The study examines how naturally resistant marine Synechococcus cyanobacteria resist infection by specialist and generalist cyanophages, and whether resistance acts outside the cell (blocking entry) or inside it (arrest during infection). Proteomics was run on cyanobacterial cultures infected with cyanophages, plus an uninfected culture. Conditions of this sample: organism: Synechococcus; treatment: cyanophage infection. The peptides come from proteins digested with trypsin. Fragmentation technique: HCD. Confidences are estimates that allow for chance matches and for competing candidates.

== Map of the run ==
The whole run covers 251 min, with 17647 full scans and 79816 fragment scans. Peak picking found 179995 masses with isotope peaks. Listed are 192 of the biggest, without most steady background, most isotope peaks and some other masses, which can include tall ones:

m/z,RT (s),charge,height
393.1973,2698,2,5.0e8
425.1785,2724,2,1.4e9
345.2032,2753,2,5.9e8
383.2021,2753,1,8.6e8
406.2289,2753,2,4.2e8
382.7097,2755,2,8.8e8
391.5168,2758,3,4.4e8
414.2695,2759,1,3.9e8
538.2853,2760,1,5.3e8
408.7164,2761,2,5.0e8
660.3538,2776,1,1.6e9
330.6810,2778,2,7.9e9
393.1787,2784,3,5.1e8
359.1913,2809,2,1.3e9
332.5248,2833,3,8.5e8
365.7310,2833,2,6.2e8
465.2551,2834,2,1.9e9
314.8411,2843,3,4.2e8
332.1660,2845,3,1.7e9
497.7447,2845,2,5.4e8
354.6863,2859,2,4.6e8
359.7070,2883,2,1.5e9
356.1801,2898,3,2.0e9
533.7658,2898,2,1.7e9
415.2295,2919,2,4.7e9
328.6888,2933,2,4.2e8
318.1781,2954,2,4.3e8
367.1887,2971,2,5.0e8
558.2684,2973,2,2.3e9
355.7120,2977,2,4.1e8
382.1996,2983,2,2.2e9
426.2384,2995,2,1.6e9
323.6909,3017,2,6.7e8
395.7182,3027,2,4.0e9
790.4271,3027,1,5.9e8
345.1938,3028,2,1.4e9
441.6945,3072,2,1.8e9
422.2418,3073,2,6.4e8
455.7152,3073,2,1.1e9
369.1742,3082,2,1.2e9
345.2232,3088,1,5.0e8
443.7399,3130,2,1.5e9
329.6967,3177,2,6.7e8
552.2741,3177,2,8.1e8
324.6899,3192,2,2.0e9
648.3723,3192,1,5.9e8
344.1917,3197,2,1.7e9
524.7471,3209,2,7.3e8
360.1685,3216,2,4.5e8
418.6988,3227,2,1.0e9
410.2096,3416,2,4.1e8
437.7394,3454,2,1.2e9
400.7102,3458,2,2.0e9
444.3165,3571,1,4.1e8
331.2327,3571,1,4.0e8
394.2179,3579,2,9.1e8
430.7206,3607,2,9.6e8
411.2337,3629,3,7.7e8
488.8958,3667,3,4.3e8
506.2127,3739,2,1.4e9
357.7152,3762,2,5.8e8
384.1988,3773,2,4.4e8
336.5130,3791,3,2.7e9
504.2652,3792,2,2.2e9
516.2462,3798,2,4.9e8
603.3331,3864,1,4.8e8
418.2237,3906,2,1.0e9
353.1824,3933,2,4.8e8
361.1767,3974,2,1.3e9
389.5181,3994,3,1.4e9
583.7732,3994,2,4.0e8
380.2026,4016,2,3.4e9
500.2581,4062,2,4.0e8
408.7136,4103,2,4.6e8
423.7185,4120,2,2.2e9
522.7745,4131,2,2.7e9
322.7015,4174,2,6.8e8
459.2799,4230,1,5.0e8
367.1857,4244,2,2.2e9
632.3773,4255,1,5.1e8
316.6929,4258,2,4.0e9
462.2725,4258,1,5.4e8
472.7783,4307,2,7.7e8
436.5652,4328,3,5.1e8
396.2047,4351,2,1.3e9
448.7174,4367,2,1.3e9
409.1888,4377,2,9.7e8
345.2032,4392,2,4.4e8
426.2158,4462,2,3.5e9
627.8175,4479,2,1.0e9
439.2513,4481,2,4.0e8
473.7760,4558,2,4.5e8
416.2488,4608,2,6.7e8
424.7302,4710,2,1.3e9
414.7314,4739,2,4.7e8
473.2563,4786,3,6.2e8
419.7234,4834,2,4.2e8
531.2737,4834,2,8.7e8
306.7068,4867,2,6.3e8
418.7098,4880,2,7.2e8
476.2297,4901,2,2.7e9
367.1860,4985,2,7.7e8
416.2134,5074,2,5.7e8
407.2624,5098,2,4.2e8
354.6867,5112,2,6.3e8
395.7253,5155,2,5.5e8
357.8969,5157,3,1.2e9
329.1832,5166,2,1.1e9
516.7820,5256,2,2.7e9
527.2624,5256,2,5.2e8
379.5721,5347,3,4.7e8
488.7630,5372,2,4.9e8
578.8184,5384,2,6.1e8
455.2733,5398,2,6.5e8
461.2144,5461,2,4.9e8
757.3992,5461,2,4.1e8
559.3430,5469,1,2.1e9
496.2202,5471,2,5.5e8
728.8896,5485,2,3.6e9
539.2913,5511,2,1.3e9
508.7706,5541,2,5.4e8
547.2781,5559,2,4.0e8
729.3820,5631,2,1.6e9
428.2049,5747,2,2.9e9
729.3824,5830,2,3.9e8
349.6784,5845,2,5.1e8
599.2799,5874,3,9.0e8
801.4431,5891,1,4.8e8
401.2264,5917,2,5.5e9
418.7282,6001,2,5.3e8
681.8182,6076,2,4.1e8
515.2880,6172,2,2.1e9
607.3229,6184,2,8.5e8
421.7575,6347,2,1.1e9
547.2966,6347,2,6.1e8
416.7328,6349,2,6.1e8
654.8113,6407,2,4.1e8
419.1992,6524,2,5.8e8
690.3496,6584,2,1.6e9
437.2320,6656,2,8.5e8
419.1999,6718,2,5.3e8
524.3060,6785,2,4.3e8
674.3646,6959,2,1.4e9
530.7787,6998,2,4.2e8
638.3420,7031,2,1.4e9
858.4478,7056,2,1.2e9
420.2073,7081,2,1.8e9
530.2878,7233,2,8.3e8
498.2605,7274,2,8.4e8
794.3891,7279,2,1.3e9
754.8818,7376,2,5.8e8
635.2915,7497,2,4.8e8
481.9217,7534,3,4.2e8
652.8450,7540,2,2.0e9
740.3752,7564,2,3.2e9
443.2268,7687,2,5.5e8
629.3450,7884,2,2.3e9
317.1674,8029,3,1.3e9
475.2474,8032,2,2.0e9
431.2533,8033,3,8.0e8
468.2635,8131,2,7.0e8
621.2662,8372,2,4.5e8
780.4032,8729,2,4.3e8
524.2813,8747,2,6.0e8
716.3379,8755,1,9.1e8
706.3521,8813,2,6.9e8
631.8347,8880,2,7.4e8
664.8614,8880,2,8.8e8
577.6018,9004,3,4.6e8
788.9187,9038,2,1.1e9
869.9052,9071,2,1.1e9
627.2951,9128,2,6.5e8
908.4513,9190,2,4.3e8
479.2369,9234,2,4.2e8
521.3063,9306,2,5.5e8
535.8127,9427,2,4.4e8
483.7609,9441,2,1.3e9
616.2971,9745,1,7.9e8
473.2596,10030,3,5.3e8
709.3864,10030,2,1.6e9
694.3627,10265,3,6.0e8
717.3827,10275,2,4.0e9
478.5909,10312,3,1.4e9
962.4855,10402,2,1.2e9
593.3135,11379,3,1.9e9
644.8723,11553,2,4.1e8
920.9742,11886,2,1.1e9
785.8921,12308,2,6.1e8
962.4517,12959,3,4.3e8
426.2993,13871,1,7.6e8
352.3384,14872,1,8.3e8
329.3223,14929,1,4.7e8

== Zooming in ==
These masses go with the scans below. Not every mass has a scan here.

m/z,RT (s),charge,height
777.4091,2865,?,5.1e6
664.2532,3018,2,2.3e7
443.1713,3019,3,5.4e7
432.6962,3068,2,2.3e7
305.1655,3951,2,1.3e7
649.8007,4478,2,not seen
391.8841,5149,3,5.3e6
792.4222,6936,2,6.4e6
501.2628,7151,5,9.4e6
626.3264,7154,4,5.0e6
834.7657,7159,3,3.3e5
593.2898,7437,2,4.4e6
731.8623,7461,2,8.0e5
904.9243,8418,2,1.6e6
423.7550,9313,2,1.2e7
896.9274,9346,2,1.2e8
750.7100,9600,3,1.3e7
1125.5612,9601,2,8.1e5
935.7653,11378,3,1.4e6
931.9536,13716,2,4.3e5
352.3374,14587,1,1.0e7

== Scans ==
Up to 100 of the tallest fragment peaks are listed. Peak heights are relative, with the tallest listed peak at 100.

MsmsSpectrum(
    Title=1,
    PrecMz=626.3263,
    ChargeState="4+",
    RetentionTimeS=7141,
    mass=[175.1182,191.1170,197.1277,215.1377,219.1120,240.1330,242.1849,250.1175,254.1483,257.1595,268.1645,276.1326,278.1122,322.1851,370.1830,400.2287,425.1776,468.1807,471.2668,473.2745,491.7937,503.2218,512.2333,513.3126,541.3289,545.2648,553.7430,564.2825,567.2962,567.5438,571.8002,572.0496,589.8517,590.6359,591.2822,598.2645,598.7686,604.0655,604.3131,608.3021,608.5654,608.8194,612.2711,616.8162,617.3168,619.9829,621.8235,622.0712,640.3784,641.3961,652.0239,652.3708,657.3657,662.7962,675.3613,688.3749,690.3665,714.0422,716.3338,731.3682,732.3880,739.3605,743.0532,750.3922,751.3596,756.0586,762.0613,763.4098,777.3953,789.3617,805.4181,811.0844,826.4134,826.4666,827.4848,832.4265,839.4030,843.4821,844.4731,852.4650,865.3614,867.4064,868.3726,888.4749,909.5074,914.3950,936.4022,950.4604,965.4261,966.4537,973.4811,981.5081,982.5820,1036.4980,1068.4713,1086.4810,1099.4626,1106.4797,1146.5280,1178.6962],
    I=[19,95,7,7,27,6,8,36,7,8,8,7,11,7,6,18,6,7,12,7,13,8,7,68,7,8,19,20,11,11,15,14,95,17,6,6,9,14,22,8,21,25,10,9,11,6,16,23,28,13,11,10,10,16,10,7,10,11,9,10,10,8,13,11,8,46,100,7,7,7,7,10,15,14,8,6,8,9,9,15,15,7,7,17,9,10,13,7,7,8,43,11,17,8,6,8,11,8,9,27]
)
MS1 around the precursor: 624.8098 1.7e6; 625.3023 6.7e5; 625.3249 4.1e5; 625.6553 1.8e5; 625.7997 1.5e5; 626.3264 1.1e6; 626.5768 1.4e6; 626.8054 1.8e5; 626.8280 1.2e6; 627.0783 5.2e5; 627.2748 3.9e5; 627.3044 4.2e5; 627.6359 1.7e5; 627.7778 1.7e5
Matched peaks: 175.1182 y1; 191.1170 a2; 197.1277 PV internal; 219.1120 b2; 254.1483 PVG internal; 257.1595 y4(2+); 276.1326 b3; 425.1776 DATH internal; 491.7937 y9(2+); 513.3126 y4; 541.3289 y10(2+); 571.8002 y22(4+); 572.0496 y22(4+) isotope; 589.8517 y11(2+); 608.5654 y23(4+); 608.8194 y23(4+) isotope; 612.2711 b12(2+); 621.8235 precursor-H2O(4+); 622.0712 precursor-NH3(4+); 640.3784 y12(2+); 652.0239 y18(3+); 662.7962 b13(2+); 690.3665 y19(3+); 714.0422 y20(3+); 743.0532 y21(3+); 762.0613 y22(3+); 789.3617 b16(2+); 811.0844 y23(3+); 852.4650 y16(2+); 867.4064 b18(2+); 914.3950 b9; 982.5820 y9; 1068.4713 b11-H2O; 1086.4810 b11; 1178.6962 y11
Leading candidate: AFGSADHIDATHTPVGVGQKPQLR (high)

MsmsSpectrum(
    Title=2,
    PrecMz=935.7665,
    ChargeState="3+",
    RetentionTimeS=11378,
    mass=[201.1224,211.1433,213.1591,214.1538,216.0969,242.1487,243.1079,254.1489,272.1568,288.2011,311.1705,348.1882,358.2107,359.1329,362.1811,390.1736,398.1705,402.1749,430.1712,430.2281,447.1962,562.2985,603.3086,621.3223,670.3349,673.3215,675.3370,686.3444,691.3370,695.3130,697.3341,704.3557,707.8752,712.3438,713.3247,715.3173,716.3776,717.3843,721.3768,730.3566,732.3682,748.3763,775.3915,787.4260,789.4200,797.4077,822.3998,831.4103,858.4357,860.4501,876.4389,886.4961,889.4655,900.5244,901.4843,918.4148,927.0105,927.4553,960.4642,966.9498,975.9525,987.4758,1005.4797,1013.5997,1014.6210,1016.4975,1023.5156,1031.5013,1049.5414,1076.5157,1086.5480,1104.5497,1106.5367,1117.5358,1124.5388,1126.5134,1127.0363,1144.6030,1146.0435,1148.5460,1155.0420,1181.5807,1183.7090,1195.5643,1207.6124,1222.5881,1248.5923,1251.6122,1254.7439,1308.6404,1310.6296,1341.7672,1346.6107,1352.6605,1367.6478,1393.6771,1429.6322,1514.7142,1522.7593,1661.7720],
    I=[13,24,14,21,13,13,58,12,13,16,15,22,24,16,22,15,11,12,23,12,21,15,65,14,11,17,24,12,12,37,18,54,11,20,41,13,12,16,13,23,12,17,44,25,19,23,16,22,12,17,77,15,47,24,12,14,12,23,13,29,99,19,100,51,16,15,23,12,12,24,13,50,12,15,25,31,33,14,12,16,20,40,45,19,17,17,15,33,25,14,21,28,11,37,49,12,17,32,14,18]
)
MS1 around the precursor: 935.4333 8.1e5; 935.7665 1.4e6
Matched peaks: none
Leading candidate: no confident match

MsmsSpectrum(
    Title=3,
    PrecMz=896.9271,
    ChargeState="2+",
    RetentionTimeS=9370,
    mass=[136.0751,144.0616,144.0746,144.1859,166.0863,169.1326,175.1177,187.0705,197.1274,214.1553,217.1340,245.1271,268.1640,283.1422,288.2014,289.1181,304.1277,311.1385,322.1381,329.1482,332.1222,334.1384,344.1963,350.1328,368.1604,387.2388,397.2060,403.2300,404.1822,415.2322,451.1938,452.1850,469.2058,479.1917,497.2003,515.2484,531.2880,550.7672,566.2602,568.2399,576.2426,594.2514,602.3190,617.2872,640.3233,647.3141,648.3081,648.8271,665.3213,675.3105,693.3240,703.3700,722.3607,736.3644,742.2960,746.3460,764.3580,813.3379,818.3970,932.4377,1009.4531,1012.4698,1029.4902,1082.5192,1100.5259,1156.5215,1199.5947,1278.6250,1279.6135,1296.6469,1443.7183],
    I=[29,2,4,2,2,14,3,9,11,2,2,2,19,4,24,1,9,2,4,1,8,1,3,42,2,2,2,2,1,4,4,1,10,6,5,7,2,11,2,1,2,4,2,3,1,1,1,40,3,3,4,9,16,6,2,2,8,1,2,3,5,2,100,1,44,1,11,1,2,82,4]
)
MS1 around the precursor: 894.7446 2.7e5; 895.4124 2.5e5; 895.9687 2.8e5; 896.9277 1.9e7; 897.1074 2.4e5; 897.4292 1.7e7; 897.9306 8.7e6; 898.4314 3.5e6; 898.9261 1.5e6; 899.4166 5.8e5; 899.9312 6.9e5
Matched peaks: 136.0751 imm(Y); 169.1326 PV-CO internal; 175.1177 y1; 187.0705 b2; 197.1274 PV internal; 217.1340 FP-CO internal; 245.1271 FP internal; 268.1640 PVA internal; 283.1422 YF-CO internal; 288.2014 y2; 311.1385 YF internal; 322.1381 a3; 332.1222 b3-H2O; 344.1963 FPV internal; 350.1328 b3; 368.1604 GYF internal; 403.2300 y3; 415.2322 FPVA internal; 469.2058 a4; 479.1917 b4-H2O; 497.2003 b4; 515.2484 y9(2+); 531.2880 y4; 550.7672 y10(2+); 566.2602 a5; 576.2426 b5-H2O; 594.2514 b5; 602.3190 y5; 648.8271 y12(2+); 665.3213 a6; 675.3105 b6-H2O; 693.3240 b6; 703.3700 y6; 722.3607 y13(2+); 736.3644 a7; 746.3460 b7-H2O; 764.3580 b7; 818.3970 y7; 932.4377 y8; 1012.4698 y9-NH3; 1029.4902 y9; 1082.5192 y10-H2O; 1100.5259 y10; 1199.5947 y11; 1278.6250 y12-H2O; 1279.6135 y12-NH3; 1296.6469 y12; 1443.7183 y13
Leading candidate: EGYFPVAPNDTAQDIR (high)

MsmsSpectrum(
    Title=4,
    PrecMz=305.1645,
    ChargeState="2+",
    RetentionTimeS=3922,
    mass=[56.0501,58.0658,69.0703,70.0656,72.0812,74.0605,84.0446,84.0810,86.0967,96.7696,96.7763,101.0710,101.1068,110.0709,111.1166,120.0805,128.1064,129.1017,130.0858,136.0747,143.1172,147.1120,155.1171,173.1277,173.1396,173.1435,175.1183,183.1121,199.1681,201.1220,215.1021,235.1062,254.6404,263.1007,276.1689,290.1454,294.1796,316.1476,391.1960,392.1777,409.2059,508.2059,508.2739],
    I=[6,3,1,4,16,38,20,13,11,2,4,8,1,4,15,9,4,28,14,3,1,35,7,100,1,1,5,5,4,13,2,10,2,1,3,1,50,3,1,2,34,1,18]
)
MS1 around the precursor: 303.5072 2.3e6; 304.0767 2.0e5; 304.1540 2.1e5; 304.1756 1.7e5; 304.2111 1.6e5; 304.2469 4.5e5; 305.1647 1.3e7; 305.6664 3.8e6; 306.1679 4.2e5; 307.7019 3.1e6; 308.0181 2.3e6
Matched peaks: none
Leading candidate: no reliable match

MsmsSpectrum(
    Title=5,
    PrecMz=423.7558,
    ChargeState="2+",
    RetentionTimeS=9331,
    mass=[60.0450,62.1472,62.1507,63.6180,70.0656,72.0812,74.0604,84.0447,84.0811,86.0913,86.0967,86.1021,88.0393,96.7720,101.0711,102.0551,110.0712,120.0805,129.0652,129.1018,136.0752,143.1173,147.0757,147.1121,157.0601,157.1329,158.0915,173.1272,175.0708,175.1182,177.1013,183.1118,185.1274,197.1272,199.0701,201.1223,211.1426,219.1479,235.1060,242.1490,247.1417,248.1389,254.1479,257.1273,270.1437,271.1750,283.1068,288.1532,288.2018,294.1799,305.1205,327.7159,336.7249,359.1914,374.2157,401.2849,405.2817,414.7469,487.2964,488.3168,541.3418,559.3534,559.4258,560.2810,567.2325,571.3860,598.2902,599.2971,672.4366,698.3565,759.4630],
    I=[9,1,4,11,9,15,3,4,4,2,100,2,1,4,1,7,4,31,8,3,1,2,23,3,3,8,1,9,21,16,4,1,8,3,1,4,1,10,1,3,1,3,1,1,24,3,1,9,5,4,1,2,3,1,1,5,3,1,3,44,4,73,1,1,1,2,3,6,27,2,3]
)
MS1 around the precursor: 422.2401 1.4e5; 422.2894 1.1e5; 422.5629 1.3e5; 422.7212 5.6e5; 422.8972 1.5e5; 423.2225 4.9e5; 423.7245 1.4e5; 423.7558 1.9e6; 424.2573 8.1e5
Matched peaks: 60.0450 a1; 86.0967 imm(L/I); 147.0757 a2; 157.0601 b2-H2O; 157.1329 LA-CO internal; 158.0915 y1-NH3; 173.1272 SL-CO internal; 175.0708 b2; 175.1182 y1; 183.1118 SL-H2O internal; 185.1274 LA internal; 201.1223 SL internal; 270.1437 b3-H2O; 271.1750 y2-NH3; 288.1532 b3; 288.2018 y2; 327.7159 y6-H2O(2+); 336.7249 y6(2+); 359.1914 b4; 401.2849 y3; 414.7469 precursor-H2O(2+); 488.3168 y4; 541.3418 y5-H2O; 559.3534 y5; 672.4366 y6; 759.4630 y7
Leading candidate: SSLASLLR (high)

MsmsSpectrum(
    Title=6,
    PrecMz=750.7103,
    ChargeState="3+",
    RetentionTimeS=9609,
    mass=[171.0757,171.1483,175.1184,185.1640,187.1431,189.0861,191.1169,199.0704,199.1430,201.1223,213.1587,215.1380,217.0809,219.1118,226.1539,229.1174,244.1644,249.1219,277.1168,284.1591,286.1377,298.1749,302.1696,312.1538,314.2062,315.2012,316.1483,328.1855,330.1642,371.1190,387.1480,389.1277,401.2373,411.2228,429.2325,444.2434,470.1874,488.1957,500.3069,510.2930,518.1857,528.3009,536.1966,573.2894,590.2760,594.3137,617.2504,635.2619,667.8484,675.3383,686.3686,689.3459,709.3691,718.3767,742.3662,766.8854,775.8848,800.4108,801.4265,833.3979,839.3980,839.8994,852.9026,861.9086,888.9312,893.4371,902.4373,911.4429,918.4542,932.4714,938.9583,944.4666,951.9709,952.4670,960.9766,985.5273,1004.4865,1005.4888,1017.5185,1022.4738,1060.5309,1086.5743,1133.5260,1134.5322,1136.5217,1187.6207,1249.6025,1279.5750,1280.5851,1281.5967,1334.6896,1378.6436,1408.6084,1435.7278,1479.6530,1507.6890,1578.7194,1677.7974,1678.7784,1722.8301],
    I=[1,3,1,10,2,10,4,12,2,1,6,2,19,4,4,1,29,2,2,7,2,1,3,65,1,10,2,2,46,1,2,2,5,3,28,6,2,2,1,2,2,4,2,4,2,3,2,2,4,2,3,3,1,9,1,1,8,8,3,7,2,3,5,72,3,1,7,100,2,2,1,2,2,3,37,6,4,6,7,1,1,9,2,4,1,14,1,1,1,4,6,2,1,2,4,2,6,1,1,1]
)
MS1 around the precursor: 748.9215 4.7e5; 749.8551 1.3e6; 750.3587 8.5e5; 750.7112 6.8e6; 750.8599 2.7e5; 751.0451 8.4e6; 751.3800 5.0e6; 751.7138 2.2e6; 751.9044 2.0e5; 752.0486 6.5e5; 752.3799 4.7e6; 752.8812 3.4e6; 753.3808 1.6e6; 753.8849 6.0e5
Matched peaks: 171.1483 VV-CO internal; 185.1640 LV-CO internal; 187.1431 TL-CO internal; 189.0861 a2; 199.0704 b2-H2O; 199.1430 VV internal; 213.1587 LV internal; 215.1380 TL internal; 217.0809 b2; 226.1539 y2-H2O; 244.1644 y2; 249.1219 TF internal; 298.1749 y3-NH3; 302.1696 a3; 312.1538 b3-H2O; 314.2062 TLV internal; 315.2012 y3; 330.1642 b3; 387.1480 VGDD internal; 389.1277 GDDT internal; 401.2373 a4; 411.2228 b4-H2O; 429.2325 b4; 444.2434 y4; 500.3069 a5; 510.2930 b5-H2O; 528.3009 b5; 573.2894 y5; 594.3137 y10(2+); 667.8484 y11(2+); 686.3686 y6; 709.3691 y12-H2O(2+); 718.3767 y12(2+); 766.8854 y13-H2O(2+); 775.8848 y13(2+); 800.4108 y7; 833.3979 y14(2+); 852.9026 y15-H2O(2+); 861.9086 y15(2+); 902.4373 y16-H2O(2+); 911.4429 y16(2+); 951.9709 y17-H2O(2+); 952.4670 y17-NH3(2+); 960.9766 y17(2+); 985.5273 y8; 1017.5185 y18(2+); 1086.5743 y9; 1187.6207 y10; 1334.6896 y11; 1435.7278 y12
Leading candidate: DTLVVGDDTFTTK(cam)NLEEAPK (fairly high)

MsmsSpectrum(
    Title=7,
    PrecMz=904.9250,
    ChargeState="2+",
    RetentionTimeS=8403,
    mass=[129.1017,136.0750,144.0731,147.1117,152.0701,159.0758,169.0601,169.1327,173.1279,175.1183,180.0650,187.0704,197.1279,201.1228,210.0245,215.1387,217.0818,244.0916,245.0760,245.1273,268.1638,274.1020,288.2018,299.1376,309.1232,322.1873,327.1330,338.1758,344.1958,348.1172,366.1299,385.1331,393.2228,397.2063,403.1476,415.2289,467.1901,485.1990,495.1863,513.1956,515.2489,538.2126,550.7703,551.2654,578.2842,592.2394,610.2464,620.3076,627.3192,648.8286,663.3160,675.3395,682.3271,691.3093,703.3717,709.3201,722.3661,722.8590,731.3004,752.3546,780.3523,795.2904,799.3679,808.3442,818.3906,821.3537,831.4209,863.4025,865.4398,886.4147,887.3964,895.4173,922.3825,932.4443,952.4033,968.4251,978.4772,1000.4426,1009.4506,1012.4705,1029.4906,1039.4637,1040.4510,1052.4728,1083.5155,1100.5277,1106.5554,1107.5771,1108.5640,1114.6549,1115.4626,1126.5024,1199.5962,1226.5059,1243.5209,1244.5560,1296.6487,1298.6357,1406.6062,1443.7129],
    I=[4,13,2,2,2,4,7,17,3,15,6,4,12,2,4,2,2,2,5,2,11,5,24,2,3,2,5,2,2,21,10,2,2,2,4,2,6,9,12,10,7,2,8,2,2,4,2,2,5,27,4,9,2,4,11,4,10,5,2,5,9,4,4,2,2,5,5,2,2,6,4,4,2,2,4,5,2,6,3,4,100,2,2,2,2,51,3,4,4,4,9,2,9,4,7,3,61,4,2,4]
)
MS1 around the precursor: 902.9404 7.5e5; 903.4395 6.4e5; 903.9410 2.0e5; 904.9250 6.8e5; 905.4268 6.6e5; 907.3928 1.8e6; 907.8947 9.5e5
Matched peaks: none
Leading candidate: unidentified

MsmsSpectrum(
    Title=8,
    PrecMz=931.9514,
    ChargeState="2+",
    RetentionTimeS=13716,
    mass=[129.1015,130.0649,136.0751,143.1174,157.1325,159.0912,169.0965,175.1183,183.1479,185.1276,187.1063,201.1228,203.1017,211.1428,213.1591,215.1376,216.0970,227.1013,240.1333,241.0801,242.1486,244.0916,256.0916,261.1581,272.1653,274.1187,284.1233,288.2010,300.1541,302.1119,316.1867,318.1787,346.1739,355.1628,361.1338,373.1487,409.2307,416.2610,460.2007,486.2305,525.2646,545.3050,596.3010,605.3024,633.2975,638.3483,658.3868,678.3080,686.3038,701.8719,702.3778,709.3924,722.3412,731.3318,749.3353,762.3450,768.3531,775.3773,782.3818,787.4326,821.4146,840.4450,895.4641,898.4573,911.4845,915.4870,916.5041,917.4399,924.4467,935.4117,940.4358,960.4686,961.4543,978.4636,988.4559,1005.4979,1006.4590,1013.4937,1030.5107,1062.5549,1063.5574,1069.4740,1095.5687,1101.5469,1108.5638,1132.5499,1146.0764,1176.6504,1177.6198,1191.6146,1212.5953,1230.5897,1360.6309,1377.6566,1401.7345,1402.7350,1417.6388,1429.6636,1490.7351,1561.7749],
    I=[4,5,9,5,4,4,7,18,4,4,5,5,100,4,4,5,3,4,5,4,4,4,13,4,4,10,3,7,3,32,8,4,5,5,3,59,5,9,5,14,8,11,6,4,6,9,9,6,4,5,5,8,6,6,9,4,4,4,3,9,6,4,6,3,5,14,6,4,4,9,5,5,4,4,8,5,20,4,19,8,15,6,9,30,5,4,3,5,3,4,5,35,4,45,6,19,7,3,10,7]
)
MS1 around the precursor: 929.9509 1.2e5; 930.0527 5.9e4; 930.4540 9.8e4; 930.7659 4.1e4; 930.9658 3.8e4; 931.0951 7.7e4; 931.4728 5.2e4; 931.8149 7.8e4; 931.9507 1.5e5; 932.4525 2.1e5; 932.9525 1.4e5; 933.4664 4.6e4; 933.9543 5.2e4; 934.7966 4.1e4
Matched peaks: 157.1325 AL-CO internal; 159.0912 imm(W); 175.1183 y1; 185.1276 AL internal; 216.0970 DQ-CO internal; 242.1486 QL internal; 244.0916 DQ internal; 261.1581 LF internal; 274.1187 a2; 288.2010 y2; 302.1119 b2; 373.1487 b3; 416.2610 y3; 486.2305 b4; 545.3050 y4; 605.3024 a5; 633.2975 b5; 658.3868 y5; 762.3450 b6; 787.4326 y6; 898.4573 y7-NH3; 915.4870 y7; 1013.4937 y8-NH3; 1030.5107 y8; 1101.5469 y9; 1212.5953 y10-H2O; 1230.5897 y10; 1360.6309 y11-NH3; 1377.6566 y11; 1490.7351 y12; 1561.7749 y13
Leading candidate: DWALFEADQELEQLR (high)

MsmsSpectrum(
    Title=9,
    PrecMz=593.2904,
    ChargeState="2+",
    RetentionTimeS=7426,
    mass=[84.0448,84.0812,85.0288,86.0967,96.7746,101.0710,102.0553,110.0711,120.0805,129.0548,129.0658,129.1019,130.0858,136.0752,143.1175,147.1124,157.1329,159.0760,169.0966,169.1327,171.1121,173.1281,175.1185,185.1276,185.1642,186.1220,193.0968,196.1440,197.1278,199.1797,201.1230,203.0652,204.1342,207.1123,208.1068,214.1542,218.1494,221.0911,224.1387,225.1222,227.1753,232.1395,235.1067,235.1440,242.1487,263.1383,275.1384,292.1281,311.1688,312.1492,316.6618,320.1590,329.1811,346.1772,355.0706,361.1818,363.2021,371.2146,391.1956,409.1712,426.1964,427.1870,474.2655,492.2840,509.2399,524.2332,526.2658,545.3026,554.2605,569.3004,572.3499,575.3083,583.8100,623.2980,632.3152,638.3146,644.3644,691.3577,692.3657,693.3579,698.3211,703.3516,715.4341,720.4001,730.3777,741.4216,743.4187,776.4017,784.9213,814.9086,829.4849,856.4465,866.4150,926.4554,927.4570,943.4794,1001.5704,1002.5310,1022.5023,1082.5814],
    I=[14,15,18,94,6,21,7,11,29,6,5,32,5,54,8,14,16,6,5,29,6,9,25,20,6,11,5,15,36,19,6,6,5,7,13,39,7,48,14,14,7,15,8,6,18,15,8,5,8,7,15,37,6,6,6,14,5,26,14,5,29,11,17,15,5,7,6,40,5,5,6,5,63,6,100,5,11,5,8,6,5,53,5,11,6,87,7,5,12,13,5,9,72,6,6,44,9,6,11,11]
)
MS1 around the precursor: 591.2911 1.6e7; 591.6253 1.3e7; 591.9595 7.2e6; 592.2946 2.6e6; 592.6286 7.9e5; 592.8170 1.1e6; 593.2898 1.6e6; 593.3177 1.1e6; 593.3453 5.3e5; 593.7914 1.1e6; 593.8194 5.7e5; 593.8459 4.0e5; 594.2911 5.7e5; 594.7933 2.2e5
Matched peaks: 86.0967 imm(L/I); 136.0752 imm(Y); 175.1185 y1; 193.0968 a2; 221.0911 b2; 316.6618 y5(2+); 320.1590 b3; 391.1956 GVYA internal; 526.2658 a5; 554.2605 b5; 632.3152 y5; 703.3516 y6; 866.4150 y7; 1022.5023 y9
Leading candidate: YGVYAPIC(cam)SR (high)

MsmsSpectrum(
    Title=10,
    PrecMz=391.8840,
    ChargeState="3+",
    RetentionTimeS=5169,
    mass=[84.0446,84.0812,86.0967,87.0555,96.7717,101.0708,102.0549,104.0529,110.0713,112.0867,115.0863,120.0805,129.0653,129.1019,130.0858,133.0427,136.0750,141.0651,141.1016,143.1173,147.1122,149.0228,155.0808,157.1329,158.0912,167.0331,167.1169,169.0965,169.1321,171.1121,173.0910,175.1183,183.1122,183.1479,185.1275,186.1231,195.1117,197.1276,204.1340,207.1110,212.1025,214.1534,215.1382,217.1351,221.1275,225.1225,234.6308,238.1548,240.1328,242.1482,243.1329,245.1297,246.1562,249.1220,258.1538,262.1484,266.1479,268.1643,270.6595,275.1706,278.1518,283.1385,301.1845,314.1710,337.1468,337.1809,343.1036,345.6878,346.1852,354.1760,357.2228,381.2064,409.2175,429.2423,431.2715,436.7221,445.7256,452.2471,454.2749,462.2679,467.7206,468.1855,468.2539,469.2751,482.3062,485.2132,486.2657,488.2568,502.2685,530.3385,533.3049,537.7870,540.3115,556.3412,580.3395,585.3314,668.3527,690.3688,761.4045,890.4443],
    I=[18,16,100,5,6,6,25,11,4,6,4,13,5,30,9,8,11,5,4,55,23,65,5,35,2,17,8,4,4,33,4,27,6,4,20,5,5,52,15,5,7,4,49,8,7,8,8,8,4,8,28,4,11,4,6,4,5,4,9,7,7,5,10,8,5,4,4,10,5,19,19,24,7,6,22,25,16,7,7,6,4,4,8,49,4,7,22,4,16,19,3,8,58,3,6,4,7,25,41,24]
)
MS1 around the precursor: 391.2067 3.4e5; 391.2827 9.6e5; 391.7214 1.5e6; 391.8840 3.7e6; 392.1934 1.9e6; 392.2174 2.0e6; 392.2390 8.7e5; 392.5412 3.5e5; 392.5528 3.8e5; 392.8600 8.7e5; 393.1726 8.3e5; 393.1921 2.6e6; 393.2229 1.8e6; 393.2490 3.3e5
Matched peaks: 84.0446 imm(E-H2O); 86.0967 imm(L/I); 102.0549 imm(E); 112.0867 imm(R-NH3); 133.0427 imm(C(cam)); 143.1173 a2; 158.0912 y1-NH3; 171.1121 b2; 175.1183 y1; 246.1562 y2; 314.1710 ALE internal; 345.6878 y5(2+); 381.2064 y6(2+); 431.2715 y3; 436.7221 y7-H2O(2+); 445.7256 y7(2+); 502.2685 y8(2+); 530.3385 y4; 537.7870 y9(2+); 690.3688 y5; 761.4045 y6; 890.4443 y7
Leading candidate: VALEAC(cam)VK(cam)AR (fairly high)

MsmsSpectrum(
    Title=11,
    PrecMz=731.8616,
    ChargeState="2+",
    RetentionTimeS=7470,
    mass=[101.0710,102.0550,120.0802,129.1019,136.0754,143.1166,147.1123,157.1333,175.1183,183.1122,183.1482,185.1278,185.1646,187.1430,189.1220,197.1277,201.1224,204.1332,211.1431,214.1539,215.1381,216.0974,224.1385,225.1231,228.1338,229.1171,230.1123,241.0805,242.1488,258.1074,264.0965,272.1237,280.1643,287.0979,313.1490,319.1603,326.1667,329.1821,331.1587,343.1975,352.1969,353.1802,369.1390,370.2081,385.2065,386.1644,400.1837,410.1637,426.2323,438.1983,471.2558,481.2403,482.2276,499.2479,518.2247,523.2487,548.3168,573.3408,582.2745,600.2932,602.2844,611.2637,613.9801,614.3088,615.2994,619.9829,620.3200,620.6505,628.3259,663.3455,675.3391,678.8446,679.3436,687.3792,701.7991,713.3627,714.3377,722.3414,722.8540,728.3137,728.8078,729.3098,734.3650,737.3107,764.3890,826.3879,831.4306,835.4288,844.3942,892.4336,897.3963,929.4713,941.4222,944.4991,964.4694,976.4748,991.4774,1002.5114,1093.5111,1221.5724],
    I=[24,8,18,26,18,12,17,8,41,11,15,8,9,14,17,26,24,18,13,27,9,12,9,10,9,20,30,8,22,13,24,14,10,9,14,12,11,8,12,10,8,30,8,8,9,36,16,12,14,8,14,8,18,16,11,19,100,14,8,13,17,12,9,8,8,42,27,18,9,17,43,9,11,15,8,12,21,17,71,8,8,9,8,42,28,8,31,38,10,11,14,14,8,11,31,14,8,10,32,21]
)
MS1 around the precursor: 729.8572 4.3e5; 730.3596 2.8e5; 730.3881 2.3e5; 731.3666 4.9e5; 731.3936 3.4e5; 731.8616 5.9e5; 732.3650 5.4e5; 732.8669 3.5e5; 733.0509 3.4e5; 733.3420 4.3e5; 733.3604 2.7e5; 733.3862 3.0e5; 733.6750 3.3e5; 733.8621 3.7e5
Matched peaks: 101.0710 a1; 102.0550 imm(E); 136.0754 imm(Y); 175.1183 y1; 214.1539 a2; 224.1385 b2-H2O; 225.1231 b2-NH3; 242.1488 b2; 352.1969 b3-H2O; 353.1802 b3-NH3; 370.2081 b3; 471.2558 a4; 481.2403 b4-H2O; 482.2276 b4-NH3; 499.2479 b4; 548.3168 y4; 602.2844 y10-H2O(2+); 611.2637 b5-NH3; 663.3455 y5; 722.8540 precursor-H2O(2+); 764.3890 y6; 835.4288 y7; 897.3963 b8-H2O; 964.4694 y8; 1093.5111 y9; 1221.5724 y10
Leading candidate: QLQEEATDPLYR (high)

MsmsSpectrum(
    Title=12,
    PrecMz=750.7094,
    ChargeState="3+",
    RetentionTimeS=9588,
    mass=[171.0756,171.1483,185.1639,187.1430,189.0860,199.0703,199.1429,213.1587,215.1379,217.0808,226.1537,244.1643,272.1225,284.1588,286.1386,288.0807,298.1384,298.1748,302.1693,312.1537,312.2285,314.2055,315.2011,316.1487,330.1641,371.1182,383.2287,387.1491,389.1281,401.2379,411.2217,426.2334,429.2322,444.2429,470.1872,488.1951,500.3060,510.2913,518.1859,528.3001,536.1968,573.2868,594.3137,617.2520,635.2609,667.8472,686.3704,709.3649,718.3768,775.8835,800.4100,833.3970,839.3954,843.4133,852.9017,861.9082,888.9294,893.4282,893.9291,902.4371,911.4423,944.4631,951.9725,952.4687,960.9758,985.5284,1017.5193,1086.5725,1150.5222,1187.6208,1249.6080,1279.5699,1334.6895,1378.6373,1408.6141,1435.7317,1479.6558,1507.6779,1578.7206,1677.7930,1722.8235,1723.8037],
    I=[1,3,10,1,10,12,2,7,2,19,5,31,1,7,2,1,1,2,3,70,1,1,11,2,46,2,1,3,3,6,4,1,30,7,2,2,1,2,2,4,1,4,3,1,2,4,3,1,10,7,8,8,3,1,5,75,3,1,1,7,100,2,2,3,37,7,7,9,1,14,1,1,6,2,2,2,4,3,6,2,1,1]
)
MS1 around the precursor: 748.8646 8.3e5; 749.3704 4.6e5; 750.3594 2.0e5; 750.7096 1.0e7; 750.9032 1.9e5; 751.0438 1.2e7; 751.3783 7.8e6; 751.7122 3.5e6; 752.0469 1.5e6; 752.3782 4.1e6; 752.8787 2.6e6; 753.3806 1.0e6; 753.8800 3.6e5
The same precursor as scan 6 and at about the same time. Shared peaks include scan 6's y12, y12(2+), y13(2+), y14(2+), y15(2+), y16(2+), y17(2+) and y18(2+).
Matched peaks: 171.1483 VV-CO internal; 185.1639 LV-CO internal; 187.1430 TL-CO internal; 189.0860 a2; 199.0703 b2-H2O; 199.1429 VV internal; 213.1587 LV internal; 215.1379 TL internal; 217.0808 b2; 226.1537 y2-H2O; 244.1643 y2; 272.1225 VGD internal; 288.0807 GDD internal; 298.1384 EAP internal; 298.1748 y3-NH3; 302.1693 a3; 312.1537 b3-H2O; 312.2285 LVV internal; 314.2055 TLV internal; 315.2011 y3; 330.1641 b3; 387.1491 VGDD internal; 389.1281 GDDT internal; 401.2379 a4; 411.2217 b4-H2O; 426.2334 y4-H2O; 429.2322 b4; 444.2429 y4; 500.3060 a5; 510.2913 b5-H2O; 528.3001 b5; 573.2868 y5; 594.3137 y10(2+); 667.8472 y11(2+); 686.3704 y6; 709.3649 y12-H2O(2+); 718.3768 y12(2+); 775.8835 y13(2+); 800.4100 y7; 833.3970 y14(2+); 852.9017 y15-H2O(2+); 861.9082 y15(2+); 902.4371 y16-H2O(2+); 911.4423 y16(2+); 951.9725 y17-H2O(2+); 952.4687 y17-NH3(2+); 960.9758 y17(2+); 985.5284 y8; 1017.5193 y18(2+); 1086.5725 y9; 1187.6208 y10; 1334.6895 y11; 1435.7317 y12; 1722.8235 y15
Leading candidate: DTLVVGDDTFTTK(cam)NLEEAPK (fairly high)

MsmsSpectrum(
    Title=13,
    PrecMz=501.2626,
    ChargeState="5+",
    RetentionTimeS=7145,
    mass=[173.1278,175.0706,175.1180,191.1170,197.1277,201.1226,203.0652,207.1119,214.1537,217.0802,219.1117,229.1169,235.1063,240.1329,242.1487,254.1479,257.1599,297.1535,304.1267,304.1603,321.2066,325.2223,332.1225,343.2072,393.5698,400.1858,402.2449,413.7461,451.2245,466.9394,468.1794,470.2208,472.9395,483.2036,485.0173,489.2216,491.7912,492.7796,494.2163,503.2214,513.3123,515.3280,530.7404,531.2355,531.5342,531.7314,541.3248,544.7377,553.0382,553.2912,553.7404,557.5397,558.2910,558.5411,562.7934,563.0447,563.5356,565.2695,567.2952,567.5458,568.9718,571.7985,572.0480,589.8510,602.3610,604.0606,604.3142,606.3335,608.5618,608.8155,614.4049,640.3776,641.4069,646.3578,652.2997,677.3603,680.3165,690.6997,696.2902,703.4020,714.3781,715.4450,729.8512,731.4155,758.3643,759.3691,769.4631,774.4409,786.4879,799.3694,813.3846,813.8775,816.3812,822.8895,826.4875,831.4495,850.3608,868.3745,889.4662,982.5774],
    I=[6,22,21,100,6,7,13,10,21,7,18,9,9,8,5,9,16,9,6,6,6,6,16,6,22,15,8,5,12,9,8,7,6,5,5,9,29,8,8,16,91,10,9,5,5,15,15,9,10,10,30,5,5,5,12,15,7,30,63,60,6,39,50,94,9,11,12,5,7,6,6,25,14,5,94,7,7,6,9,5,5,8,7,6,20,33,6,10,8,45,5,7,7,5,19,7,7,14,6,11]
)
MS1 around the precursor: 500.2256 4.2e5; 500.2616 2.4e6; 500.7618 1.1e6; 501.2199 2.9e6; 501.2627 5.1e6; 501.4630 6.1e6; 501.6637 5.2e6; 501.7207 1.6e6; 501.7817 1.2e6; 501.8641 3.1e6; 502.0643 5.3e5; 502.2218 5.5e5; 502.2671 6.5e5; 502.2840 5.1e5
Same neutral mass as scan 1, in a different charge state and at about the same time. Shared peaks include scan 1's y1, y4, y4(2+), y9, y9(2+), y10(2+), y11(2+) and y12(2+).
Matched peaks: 175.1180 y1; 191.1170 a2; 219.1117 b2; 254.1479 PVG internal; 257.1599 y4(2+); 321.2066 y5(2+); 393.5698 y11(3+); 400.1858 b8(2+); 413.7461 y7(2+); 472.9395 y13(3+); 491.7912 y9(2+); 513.3123 y4; 541.3248 y10(2+); 589.8510 y11(2+); 606.3335 y17(3+); 640.3776 y12(2+); 641.4069 y5; 769.4631 y6; 799.3694 b8; 826.4875 y7; 982.5774 y9
Leading candidate: AFGSADHIDATHTPVGVGQKPQLR (high)

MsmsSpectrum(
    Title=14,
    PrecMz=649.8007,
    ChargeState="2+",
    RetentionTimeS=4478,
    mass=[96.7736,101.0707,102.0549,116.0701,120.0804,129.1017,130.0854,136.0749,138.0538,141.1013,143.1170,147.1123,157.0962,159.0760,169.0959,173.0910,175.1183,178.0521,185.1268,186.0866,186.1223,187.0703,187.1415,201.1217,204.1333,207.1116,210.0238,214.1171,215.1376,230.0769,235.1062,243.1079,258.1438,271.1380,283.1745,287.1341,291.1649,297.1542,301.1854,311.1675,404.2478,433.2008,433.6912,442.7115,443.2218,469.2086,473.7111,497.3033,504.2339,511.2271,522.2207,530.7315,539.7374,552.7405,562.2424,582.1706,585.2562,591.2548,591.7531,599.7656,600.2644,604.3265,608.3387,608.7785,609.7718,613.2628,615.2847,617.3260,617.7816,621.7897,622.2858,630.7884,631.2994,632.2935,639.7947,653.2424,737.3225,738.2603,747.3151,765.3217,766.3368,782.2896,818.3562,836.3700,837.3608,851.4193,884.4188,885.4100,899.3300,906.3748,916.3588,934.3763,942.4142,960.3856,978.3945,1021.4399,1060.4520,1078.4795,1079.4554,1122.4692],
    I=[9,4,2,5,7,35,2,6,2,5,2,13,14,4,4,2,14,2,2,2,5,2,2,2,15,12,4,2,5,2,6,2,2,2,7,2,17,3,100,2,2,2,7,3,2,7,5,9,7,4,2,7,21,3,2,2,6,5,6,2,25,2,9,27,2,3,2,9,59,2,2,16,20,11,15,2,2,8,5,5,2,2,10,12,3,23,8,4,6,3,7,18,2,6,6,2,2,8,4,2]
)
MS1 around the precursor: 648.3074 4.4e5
Matched peaks: none
Leading candidate: no reliable match

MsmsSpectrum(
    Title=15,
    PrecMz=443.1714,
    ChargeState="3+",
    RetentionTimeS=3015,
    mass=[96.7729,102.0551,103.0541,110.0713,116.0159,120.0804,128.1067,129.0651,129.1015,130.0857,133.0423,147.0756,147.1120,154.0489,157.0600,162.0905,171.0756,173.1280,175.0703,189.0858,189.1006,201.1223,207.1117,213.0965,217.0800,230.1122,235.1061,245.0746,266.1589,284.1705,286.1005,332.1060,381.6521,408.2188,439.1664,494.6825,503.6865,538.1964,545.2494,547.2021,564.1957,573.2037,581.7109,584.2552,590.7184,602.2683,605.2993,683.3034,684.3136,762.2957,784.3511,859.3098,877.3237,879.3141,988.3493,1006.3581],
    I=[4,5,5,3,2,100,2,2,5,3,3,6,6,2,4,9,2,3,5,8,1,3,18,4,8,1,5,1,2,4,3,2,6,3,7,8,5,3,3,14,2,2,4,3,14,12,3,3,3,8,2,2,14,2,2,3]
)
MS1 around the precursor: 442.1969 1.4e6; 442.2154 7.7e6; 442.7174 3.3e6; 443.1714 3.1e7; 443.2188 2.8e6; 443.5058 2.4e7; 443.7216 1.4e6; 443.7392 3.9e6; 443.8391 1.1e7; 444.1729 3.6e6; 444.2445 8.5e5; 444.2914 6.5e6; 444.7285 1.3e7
Matched peaks: 102.0551 imm(E); 110.0713 imm(H); 120.0804 imm(F); 129.1015 y1-H2O; 130.0857 y1-NH3; 133.0423 imm(C(cam)); 147.0756 SS-CO internal; 147.1120 y1; 157.0600 SS-H2O internal; 175.0703 SS internal; 189.0858 SE-CO internal; 207.1117 a2; 217.0800 SE internal; 235.1061 b2; 245.0746 ED internal; 266.1589 y2-H2O; 284.1705 y2; 332.1060 SED internal; 381.6521 y6(2+); 439.1664 y7(2+); 494.6825 y8-H2O(2+); 503.6865 y8(2+); 538.1964 y9-H2O(2+); 545.2494 y4; 547.2021 y9(2+); 581.7109 y10-H2O(2+); 584.2552 y5-H2O; 590.7184 y10(2+); 602.2683 y5; 762.2957 y6; 859.3098 y7-H2O; 877.3237 y7; 988.3493 y8-H2O; 1006.3581 y8
Leading candidate: FSSEDC(cam)GTC(cam)HK (high)

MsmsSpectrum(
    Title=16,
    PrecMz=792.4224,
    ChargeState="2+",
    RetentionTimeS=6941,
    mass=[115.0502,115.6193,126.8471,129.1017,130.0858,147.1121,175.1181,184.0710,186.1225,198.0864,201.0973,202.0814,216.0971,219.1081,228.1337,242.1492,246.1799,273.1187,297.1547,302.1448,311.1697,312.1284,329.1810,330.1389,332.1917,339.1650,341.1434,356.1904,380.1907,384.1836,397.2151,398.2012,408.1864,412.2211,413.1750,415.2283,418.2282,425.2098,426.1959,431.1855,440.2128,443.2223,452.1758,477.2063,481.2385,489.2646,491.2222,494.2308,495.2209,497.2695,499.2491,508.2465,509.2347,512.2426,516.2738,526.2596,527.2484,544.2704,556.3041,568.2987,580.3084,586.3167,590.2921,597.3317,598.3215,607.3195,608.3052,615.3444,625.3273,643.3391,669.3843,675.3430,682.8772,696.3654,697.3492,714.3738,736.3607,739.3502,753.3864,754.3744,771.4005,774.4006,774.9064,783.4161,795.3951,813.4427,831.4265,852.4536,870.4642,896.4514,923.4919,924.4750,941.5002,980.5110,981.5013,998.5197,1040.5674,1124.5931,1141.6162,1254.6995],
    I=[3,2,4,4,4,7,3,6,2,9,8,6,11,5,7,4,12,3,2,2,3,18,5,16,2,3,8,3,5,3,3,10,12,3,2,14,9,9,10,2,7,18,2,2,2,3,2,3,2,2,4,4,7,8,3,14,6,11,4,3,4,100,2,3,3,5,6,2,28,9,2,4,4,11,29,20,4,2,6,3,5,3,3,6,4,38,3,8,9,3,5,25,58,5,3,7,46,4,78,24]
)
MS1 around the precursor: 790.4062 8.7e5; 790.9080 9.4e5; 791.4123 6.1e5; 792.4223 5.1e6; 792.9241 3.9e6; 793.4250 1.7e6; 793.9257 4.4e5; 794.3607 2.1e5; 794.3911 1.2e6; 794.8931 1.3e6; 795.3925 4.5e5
Matched peaks: 115.0502 b2; 129.1017 y1-H2O; 130.0858 y1-NH3; 147.1121 y1; 184.0710 b3-H2O; 198.0864 SQ-H2O internal; 202.0814 b3; 216.0971 SQ internal; 228.1337 VQ internal; 242.1492 QL internal; 246.1799 y2; 273.1187 GSQ internal; 297.1547 QPA internal; 302.1448 a4; 311.1697 SQL-H2O internal; 312.1284 b4-H2O; 329.1810 SQL internal; 330.1389 b4; 341.1434 PAGD internal; 356.1904 QVQ internal; 415.2283 a5; 418.2282 y4; 425.2098 b5-H2O; 426.1959 b5-NH3; 440.2128 PAGDV internal; 443.2223 b5; 489.2646 y5; 516.2738 a6; 526.2596 b6-H2O; 527.2484 b6-NH3; 544.2704 b6; 586.3167 y6; 615.3444 a7; 625.3273 b7-H2O; 643.3391 b7; 682.8772 y13-H2O(2+); 696.3654 y7-H2O; 697.3492 y7-NH3; 714.3738 y7; 753.3864 b8-H2O; 754.3744 b8-NH3; 771.4005 b8; 783.4161 precursor-H2O(2+); 813.4427 y8; 852.4536 b9-H2O; 870.4642 b9; 923.4919 y9-H2O; 924.4750 y9-NH3; 941.5002 y9; 980.5110 b10-H2O; 981.5013 b10-NH3; 998.5197 b10; 1040.5674 y10; 1124.5931 y11-NH3; 1141.6162 y11; 1254.6995 y12
Leading candidate: GGSQLTVQVQPAGDVK (high)

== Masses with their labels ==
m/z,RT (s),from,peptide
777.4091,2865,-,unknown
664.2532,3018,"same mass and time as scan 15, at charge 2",FSSEDC(cam)GTC(cam)HK
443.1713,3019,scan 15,FSSEDC(cam)GTC(cam)HK
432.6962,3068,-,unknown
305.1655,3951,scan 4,unknown
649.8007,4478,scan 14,unknown
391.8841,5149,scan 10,VALEAC(cam)VK(cam)AR
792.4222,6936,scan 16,GGSQLTVQVQPAGDVK
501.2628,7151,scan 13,AFGSADHIDATHTPVGVGQKPQLR
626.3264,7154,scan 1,AFGSADHIDATHTPVGVGQKPQLR
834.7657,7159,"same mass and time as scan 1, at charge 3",AFGSADHIDATHTPVGVGQKPQLR
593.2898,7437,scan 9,YGVYAPIC(cam)SR
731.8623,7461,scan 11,QLQEEATDPLYR
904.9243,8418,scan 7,unknown
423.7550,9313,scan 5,SSLASLLR
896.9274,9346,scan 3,EGYFPVAPNDTAQDIR
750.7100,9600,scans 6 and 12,DTLVVGDDTFTTK(cam)NLEEAPK
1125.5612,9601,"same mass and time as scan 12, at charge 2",DTLVVGDDTFTTK(cam)NLEEAPK
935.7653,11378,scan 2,unknown
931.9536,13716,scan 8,DWALFEADQELEQLR
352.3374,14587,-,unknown